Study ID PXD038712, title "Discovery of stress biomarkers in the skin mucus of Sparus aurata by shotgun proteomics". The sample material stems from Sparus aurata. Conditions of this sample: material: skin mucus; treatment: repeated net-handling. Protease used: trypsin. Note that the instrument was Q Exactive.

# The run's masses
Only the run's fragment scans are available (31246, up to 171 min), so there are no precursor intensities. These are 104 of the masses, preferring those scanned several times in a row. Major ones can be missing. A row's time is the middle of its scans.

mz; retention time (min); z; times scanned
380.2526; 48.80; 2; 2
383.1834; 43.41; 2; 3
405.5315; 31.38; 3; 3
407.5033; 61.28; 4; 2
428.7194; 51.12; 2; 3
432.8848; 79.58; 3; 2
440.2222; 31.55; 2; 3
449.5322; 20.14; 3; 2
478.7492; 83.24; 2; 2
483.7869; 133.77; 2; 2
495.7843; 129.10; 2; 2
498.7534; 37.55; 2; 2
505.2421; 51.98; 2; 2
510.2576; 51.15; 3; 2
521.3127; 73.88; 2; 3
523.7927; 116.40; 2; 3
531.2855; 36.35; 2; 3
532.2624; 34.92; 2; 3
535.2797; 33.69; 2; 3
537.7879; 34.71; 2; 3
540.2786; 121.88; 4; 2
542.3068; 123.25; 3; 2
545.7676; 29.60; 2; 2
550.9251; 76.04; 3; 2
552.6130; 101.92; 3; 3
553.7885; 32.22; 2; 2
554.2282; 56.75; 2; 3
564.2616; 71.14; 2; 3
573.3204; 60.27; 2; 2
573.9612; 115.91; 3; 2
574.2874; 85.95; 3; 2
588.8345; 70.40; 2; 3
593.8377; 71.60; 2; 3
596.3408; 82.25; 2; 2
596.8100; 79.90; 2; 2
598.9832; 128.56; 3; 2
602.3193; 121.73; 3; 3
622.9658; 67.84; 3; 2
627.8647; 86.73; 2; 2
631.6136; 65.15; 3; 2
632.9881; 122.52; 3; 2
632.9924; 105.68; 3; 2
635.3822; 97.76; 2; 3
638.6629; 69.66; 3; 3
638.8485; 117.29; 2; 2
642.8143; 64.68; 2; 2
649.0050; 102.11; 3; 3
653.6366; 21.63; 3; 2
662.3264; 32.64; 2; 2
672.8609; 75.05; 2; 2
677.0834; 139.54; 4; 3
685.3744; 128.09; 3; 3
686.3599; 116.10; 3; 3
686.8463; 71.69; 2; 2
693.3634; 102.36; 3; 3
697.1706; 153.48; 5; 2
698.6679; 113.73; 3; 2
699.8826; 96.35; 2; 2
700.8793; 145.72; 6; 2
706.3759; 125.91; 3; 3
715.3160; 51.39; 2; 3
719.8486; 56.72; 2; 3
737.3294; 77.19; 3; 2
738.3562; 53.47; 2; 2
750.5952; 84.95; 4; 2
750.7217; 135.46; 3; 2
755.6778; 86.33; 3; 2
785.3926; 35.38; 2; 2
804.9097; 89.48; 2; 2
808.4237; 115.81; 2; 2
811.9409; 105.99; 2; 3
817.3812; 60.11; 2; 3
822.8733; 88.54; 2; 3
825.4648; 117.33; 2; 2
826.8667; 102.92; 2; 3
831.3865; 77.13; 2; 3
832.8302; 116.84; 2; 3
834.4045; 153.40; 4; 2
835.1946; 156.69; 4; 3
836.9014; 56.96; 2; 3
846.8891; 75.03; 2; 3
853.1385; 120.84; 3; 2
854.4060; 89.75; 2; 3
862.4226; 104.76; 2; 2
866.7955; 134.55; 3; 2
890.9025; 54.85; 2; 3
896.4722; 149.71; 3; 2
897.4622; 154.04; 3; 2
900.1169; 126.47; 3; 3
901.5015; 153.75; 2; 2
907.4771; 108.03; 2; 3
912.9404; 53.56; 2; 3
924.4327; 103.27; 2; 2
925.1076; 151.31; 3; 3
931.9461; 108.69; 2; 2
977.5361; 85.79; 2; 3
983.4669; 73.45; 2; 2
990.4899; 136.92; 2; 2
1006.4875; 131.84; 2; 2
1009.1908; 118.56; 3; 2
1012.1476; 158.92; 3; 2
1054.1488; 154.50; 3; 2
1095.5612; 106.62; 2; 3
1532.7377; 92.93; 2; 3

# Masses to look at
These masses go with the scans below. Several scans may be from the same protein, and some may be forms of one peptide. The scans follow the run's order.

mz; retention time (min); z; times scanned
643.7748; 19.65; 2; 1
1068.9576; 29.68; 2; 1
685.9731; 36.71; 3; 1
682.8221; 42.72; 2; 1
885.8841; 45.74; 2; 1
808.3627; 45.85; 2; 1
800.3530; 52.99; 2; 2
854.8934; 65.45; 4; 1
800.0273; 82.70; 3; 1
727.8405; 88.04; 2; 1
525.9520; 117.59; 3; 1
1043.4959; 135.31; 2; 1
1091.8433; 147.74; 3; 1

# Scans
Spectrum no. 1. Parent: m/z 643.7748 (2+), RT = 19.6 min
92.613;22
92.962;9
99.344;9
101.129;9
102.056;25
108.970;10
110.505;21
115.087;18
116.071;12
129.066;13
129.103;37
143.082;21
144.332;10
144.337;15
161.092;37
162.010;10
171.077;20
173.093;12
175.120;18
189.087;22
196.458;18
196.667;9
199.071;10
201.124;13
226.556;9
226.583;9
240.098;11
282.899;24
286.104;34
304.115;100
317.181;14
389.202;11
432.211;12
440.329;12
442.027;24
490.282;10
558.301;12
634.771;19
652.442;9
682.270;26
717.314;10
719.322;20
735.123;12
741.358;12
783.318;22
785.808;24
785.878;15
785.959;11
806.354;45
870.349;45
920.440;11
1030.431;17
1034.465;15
First choice: TSDISTADDSM(+15.99)K - 90%
Peak annotations: y6 (682.270), y7 (783.318), y8 (870.349), b2 (189.087), b3 (304.115), y1-H2O (129.103), y3-CH4SO (317.181), y4-CH4SO (432.211), y7-CH4SO (719.322), y8-CH4SO (806.354), y10-CH4SO (1034.465), b2-H2O (171.077), b3-H2O (286.104), a2 (161.092), precursor-H2O²⁺ (634.771)

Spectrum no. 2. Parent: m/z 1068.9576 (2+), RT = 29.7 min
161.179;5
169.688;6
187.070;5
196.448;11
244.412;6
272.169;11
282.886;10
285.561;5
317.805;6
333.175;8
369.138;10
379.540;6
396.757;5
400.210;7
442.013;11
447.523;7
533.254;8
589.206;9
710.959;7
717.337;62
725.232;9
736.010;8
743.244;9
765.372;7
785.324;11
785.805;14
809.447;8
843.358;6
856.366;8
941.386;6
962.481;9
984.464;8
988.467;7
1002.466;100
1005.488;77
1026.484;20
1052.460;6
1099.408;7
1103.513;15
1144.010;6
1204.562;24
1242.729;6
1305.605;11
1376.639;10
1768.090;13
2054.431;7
First choice: EAADSDGDATTTPSTPSAEDAK - 90%
Peak annotations: y3 (333.175), y5 (533.254), y7 (717.337), y10 (1002.466), y11 (1103.513), y12 (1204.562), y13 (1305.605), y14 (1376.639), b6 (589.206), y10-H2O (984.464), b4-H2O (369.138), b8-H2O (743.244), int(AD) (187.070)

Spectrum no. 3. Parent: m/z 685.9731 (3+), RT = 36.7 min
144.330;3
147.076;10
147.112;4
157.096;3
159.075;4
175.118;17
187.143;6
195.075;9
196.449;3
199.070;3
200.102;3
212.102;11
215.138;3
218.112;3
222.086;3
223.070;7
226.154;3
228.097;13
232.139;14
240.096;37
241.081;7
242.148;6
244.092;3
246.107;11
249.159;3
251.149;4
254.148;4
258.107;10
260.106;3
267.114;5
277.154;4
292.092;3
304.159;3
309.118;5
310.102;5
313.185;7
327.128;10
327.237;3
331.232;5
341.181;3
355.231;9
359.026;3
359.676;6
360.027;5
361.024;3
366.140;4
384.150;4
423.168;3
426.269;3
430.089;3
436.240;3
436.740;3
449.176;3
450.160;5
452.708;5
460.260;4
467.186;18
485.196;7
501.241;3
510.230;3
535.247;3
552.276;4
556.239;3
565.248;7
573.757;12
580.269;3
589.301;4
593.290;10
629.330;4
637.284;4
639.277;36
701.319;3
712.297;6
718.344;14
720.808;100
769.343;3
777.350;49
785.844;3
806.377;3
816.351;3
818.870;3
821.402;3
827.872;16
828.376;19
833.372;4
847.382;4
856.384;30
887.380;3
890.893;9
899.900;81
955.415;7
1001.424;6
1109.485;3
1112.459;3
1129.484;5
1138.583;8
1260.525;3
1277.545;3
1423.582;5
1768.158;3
First choice: EQSGTIYMQNADEERER - 99%
Peak annotations: y1 (175.118), y2 (304.159), y3 (460.260), y4 (589.301), y5 (718.344), y5²⁺ (359.676), y6 (833.372), y7²⁺ (452.708), y9²⁺ (573.757), y10 (1277.545), y10²⁺ (639.277), y11²⁺ (720.808), y12²⁺ (777.350), y13²⁺ (827.872), y14²⁺ (856.384), y15²⁺ (899.900), b2 (258.107), y5-NH3 (701.319), y6-NH3 (816.351), y7-NH3 (887.380), y8-NH3 (1001.424), y9-NH3 (1129.484), y9-NH3²⁺ (565.248), y10-NH3 (1260.525), y11-NH3 (1423.582), y11-NH3²⁺ (712.297), y13-H2O²⁺ (818.870), y14-H2O²⁺ (847.382), y15-H2O²⁺ (890.893), y16-NH3²⁺ (955.415), b2-H2O (240.096), b2-NH3 (241.081), b3-H2O (327.128), b4-H2O (384.150), b5-H2O (485.196), int(GT) (159.075), int(TI-CO) (187.143), int(TI) (215.138), int(SGT-H2O) (228.097), int(SGT) (246.107), int(IY-CO) (249.159), int(MQ) (260.106), int(IY) (277.154), int(YMQ) (423.168), y13²⁺+i (828.376)

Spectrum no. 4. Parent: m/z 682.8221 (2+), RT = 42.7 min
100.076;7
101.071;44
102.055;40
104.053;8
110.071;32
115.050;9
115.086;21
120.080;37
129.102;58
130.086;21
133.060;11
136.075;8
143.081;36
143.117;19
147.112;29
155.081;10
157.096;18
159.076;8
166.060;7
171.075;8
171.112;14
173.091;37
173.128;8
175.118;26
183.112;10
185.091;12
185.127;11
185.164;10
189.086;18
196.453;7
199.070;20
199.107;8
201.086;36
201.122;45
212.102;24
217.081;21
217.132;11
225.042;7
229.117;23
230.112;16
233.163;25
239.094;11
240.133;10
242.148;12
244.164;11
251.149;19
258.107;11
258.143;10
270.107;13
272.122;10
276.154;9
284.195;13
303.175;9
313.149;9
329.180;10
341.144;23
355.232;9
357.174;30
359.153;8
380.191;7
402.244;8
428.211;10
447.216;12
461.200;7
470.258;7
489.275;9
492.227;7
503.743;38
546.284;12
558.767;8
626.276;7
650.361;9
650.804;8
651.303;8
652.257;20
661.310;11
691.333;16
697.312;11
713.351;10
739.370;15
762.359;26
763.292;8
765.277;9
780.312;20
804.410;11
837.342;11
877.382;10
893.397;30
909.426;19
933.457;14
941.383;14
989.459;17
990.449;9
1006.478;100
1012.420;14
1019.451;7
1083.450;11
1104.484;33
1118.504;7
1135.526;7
First choice: AASEPFTDVNGEK - 99%
Peak annotations: y1 (147.112), y2 (276.154), y4 (447.216), y5 (546.284), y6 (661.310), y7 (762.359), y8 (909.426), y9 (1006.478), y9²⁺ (503.743), y10 (1135.526), b2 (143.081), b3 (230.112), b4 (359.153), y1-H2O (129.102), y1-NH3 (130.086), y2-H2O (258.143), y9-NH3 (989.459), y10-NH3 (1118.504), b3-H2O (212.102), b4-H2O (341.144), a2 (115.086), int(SEPF) (461.200), E immonium (102.055), F immonium (120.080)
Apparently also in the isolation window: VEQLLQC(+57.02)SEEK/2 at m/z 681.83, with b2 (229.117), b3 (357.174), b4 (470.258), y4 (492.227), y5 (652.257), y6 (780.312), y7 (893.397)

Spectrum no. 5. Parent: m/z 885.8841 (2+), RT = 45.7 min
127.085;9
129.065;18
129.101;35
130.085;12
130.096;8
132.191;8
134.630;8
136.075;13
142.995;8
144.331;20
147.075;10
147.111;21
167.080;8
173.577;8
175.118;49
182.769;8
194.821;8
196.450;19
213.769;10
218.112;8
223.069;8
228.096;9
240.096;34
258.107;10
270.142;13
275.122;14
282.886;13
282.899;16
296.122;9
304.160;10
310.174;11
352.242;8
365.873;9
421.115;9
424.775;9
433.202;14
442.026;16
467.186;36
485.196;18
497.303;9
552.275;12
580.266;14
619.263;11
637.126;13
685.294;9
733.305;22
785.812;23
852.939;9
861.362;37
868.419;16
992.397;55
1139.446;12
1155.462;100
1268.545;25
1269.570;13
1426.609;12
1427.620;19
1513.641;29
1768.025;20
Compared with scan 3, this peptide measures about 285.14 Da lighter. The peaks in common include scan 3's b2, y1 and y2. Moved by the same mass, divided by the ion's charge: that scan's y5 to 433.202 (y3 here), y10 to 992.397 (y8 here), y13²⁺ to 685.294 (y11²⁺ here).
First choice: EQSGTIYMQNADEER - 99%
Peak annotations: y1 (175.118), y2 (304.160), y3 (433.202), y5 (619.263), y6 (733.305), y7 (861.362), y8 (992.397), y9 (1155.462), y10 (1268.545), y11²⁺ (685.294), y12 (1426.609), y13 (1513.641), b2 (258.107), b2-H2O (240.096), b5-H2O (485.196), Y immonium (136.075), y12+i (1427.620)

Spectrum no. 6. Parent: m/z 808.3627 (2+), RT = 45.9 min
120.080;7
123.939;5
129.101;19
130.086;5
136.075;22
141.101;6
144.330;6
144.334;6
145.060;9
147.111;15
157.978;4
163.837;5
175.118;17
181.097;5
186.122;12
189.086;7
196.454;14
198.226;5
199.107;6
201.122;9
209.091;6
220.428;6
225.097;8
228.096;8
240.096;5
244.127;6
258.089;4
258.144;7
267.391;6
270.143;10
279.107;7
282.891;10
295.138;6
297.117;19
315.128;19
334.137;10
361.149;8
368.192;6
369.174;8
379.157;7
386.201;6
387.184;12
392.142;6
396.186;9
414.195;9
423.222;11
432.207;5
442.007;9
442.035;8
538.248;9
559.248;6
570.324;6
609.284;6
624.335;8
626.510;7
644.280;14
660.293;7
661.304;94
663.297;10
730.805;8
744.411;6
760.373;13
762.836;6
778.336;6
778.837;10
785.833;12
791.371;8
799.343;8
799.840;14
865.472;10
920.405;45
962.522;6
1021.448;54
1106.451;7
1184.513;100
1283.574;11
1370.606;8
First choice: GSTSVYTC(+57.02)VPC(+57.02)TQR - 99%
Peak annotations: y1 (175.118), y5 (661.304), y6 (760.373), y7 (920.405), y8 (1021.448), y9 (1184.513), y10 (1283.574), y11 (1370.606), b2 (145.060), b5 (432.207), y5-NH3 (644.280), b3-H2O (228.096), b4-H2O (315.128), b5-H2O (414.195), precursor-H2O²⁺ (799.343), precursor-NH3²⁺ (799.840), int(ST) (189.086), int(PC(+57.02)) (258.089), int(TC(+57.02)V) (361.149), Y immonium (136.075)

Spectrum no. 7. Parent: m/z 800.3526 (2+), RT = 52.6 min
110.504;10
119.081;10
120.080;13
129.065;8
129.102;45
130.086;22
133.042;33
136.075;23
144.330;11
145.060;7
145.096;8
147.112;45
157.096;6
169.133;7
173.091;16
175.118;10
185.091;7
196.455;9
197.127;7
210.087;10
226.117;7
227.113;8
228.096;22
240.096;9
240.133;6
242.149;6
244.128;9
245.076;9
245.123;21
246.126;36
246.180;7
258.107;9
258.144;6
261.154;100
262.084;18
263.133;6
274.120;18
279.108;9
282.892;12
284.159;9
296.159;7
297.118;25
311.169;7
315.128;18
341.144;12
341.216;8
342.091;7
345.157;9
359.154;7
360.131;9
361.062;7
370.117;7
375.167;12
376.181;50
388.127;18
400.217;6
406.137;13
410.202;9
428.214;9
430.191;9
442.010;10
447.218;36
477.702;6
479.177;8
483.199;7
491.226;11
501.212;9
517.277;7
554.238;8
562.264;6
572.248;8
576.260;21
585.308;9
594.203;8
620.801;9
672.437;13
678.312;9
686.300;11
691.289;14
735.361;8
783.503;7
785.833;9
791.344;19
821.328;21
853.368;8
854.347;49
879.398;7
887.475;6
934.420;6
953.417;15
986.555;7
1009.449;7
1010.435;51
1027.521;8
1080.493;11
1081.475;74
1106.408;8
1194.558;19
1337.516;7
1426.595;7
First choice: none found

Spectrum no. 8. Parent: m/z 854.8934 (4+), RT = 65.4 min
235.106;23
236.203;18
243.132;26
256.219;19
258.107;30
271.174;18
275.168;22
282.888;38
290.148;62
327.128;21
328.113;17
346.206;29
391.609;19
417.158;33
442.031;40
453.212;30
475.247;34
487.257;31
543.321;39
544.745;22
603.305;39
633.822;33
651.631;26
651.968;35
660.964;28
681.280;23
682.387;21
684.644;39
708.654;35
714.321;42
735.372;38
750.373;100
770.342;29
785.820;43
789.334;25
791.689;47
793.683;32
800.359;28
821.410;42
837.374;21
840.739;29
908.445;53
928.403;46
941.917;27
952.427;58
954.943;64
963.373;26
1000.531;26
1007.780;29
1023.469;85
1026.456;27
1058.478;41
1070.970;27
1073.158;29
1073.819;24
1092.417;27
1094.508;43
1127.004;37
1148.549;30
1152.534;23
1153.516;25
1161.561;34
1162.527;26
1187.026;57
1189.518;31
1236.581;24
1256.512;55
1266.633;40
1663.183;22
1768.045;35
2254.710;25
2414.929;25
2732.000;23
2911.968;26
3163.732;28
First choice: (+42.01)-ASPVSDTGASHQQQHHPASSQAAADSAFQEAQK - 90%
Peak annotations: y2 (275.168), y3 (346.206), y4 (475.247), y5 (603.305), y6 (750.373), y7 (821.410), y8 (908.445), y9 (1023.469), y10 (1094.508), y12 (1236.581), y19³⁺ (660.964), b23-NH3²⁺ (1153.516), int(AAD) (258.107)

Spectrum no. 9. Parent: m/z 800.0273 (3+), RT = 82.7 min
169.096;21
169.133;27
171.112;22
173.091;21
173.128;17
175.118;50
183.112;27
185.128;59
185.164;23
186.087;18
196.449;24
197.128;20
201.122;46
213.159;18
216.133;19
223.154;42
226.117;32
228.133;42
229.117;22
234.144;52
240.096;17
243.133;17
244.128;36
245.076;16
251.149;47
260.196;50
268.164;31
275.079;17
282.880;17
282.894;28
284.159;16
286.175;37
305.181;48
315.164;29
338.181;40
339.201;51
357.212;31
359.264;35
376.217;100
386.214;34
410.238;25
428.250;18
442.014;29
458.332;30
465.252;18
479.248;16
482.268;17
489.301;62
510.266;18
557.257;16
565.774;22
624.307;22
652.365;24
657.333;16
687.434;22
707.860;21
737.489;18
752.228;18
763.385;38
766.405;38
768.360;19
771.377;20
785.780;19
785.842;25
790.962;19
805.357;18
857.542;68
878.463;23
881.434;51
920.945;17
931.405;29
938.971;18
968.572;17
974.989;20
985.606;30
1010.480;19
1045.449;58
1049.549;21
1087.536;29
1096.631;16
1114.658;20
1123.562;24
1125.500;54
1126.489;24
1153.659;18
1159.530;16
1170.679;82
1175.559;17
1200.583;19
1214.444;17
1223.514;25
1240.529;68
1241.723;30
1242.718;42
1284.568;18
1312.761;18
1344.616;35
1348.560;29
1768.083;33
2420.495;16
First choice: LSTAHNFC(+57.02)NLDDEDNYIAASK - 99%
Peak annotations: y2 (234.144), y3 (305.181), y4 (376.217), y5 (489.301), y6 (652.365), y7 (766.405), y8 (881.434), y9 (1010.480), y10 (1125.500), y11 (1240.529), b2 (201.122), b5 (510.266), b6 (624.307), b7 (771.377), b8 (931.405), b9 (1045.449), b20²⁺ (1126.489), y2-H2O (216.133), y11-NH3 (1223.514), b2-H2O (183.112), b3-H2O (284.159), a2 (173.128), a5 (482.268)

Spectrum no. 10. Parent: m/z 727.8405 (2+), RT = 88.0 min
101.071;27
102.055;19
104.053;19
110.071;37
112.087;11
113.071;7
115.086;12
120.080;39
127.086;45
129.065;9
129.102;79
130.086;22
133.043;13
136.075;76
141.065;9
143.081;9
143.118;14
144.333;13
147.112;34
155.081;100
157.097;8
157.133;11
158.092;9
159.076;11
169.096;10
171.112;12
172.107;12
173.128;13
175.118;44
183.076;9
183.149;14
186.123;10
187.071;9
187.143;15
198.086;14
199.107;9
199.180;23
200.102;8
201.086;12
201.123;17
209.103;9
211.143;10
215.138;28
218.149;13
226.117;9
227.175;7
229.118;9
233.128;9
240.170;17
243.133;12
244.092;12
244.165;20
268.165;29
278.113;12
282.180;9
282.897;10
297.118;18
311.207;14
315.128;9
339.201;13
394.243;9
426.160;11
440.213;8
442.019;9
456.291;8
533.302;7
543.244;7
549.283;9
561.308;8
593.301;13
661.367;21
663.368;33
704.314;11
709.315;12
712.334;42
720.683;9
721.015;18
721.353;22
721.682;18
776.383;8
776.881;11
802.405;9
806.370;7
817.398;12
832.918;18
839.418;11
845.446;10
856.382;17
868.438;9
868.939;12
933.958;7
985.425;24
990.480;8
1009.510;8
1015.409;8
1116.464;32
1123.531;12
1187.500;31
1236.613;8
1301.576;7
First choice: GPLAMEFC(+57.02)SSEVK - 90%
Peak annotations: y1 (147.112), y5 (549.283), y6 (709.315), y7 (856.382), y8 (985.425), y9 (1116.464), y10 (1187.500), b2 (155.081), b3 (268.165), b4 (339.201), y1-H2O (129.102), y1-NH3 (130.086), a2 (127.086), a3 (240.170), a4 (311.207), int(PLA) (282.180), E immonium (102.055), M immonium (104.053), F immonium (120.080), C(cam) immonium (133.043)

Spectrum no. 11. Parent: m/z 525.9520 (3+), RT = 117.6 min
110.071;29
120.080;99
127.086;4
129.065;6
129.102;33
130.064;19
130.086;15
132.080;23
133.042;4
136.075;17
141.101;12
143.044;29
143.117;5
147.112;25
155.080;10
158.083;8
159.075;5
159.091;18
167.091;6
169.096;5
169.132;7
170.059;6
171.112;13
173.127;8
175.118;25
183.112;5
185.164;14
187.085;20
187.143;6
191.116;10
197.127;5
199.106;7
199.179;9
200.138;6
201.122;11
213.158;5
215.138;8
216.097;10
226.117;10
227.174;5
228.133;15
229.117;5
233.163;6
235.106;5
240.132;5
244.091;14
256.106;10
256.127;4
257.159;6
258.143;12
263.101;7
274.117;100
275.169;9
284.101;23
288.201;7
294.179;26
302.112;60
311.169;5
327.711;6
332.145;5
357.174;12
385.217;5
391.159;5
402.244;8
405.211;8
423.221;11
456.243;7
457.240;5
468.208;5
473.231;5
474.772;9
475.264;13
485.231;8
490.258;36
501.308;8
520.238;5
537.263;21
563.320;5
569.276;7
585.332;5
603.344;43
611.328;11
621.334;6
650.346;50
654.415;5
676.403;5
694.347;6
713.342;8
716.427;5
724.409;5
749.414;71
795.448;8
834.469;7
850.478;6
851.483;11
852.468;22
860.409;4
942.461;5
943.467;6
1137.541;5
First choice: LNQELDFILSQQK - 99%
Peak annotations: y1 (147.112), y2 (275.169), y4 (490.258), y5 (603.344), y6 (716.427), b2 (228.133), b4 (485.231), b6 (713.342), b7 (860.409), y1-H2O (129.102), y1-NH3 (130.086), y2-H2O (257.159), y2-NH3 (258.143), y3-H2O (385.217), y4-NH3 (473.231), y5-H2O (585.332), b4-NH3 (468.208), a2 (200.138), a4 (457.240), F immonium (120.080)
Apparently also in the isolation window: DWVLNEFK/2 at m/z 525.77, with y2 (294.179), b2 (302.112), y3 (423.221), y4 (537.263), y5 (650.346), y6 (749.414)

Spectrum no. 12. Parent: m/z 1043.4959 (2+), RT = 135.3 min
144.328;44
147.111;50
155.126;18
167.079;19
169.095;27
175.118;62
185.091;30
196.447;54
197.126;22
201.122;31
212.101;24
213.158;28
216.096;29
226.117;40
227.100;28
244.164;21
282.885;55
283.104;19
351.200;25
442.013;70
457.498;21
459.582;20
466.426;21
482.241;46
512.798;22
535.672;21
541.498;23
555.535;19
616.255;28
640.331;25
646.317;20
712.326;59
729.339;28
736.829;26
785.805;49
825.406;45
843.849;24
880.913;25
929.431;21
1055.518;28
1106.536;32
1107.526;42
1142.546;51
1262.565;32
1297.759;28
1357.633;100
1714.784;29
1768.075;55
First choice: VSGQEDISQSMVLTEMGFK - 99%
Peak annotations: y1 (147.111), y3 (351.200), y4 (482.241), y6 (712.326), y7 (825.406), y9 (1055.518), y10 (1142.546), y12 (1357.633), y15 (1714.784), b6 (616.255), b7 (729.339), b2-H2O (169.095), b3-H2O (226.117)

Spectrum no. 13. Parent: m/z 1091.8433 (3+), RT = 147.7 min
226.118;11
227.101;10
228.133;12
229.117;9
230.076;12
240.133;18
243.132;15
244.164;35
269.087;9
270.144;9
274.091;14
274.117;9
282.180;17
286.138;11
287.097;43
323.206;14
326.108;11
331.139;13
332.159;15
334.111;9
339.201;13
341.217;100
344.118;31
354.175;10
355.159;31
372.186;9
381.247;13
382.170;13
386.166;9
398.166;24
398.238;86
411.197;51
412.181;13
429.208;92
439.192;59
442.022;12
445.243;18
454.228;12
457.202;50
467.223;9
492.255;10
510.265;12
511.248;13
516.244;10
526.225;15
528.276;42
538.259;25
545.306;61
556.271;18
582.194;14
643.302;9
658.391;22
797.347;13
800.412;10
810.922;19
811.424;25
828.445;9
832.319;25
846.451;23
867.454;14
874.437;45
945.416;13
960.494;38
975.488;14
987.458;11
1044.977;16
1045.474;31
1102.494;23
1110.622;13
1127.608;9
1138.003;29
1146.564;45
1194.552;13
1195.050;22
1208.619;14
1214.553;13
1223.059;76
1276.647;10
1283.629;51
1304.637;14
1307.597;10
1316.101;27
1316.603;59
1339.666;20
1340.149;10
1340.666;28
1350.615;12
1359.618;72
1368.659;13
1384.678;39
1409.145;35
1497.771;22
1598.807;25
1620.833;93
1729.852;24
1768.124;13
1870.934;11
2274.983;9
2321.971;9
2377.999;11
First choice: GGGDGIVSWGLADDEDMTLTHWNGMIFGPPK - 90%
Peak annotations: y2 (244.164), y3 (341.217), y4 (398.238), y5 (545.306), y6 (658.391), y8 (846.451), y9 (960.494), y10 (1146.564), y11 (1283.629), y12 (1384.678), y13 (1497.771), y14 (1598.807), y15 (1729.852), y17²⁺ (987.458), y18²⁺ (1044.977), y19²⁺ (1102.494), y20 (2274.983), y20²⁺ (1138.003), y21²⁺ (1194.552), y22²⁺ (1223.059), y23²⁺ (1316.101), y24²⁺ (1359.618), y25²⁺ (1409.145), b4 (287.097), b5 (344.118), b6 (457.202), b7 (556.271), b8 (643.302), y3-H2O (323.206), y5-NH3 (528.276), y23-NH3²⁺ (1307.597), y24-H2O²⁺ (1350.615), b4-H2O (269.087), b5-H2O (326.108), b6-H2O (439.192), b7-H2O (538.259), a6 (429.208), int(GGD) (230.076), int(SW) (274.117), int(DGI) (286.138), int(SWG) (331.139), y18²⁺+i (1045.474), y21²⁺+i (1195.050), y23²⁺+i (1316.603)

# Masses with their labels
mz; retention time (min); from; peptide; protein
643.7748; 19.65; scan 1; TSDISTADDSM(+15.99)K; LIMCH1
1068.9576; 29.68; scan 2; EAADSDGDATTTPSTPSAEDAK; dkc1
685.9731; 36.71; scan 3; EQSGTIYMQNADEERER; NUP62
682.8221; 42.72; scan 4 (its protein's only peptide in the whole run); AASEPFTDVNGEK; MYOF (rests on one peptide)
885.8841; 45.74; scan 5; EQSGTIYMQNADEER; NUP62
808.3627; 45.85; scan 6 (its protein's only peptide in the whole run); GSTSVYTC(+57.02)VPC(+57.02)TQR; HEXD (rests on one peptide)
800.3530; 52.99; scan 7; no label; -
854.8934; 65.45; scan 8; (+42.01)-ASPVSDTGASHQQQHHPASSQAAADSAFQEAQK; LIMCH1
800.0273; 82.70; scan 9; LSTAHNFC(+57.02)NLDDEDNYIAASK; ZW10
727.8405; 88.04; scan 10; GPLAMEFC(+57.02)SSEVK; ZW10
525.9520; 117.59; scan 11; LNQELDFILSQQK; NUP62
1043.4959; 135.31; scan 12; VSGQEDISQSMVLTEMGFK; IMPA1
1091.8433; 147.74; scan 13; GGGDGIVSWGLADDEDMTLTHWNGMIFGPPK; Ubiquitin-conjugating enzyme E2 variant 1 (A0A671TQ49)

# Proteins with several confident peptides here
- Scans 1 and 8: 2 peptides of LIM and calponin homology domains 1 (LIMCH1, A0A671W5Q6). These scans cover residues 2-34 and 1087-1098 of its 1266 residues.
- Scans 3, 5 and 11: 3 peptides of Nuclear pore glycoprotein p62 (NUP62, A0A671YQY3). These scans cover residues 430-442 and 457-473 of its 563 residues.
- Scans 9 and 10: 2 peptides of Centromere/kinetochore protein zw10 homolog (ZW10, A0A671YAR2). These scans cover residues 600-620 and 742-754 of its 775 residues.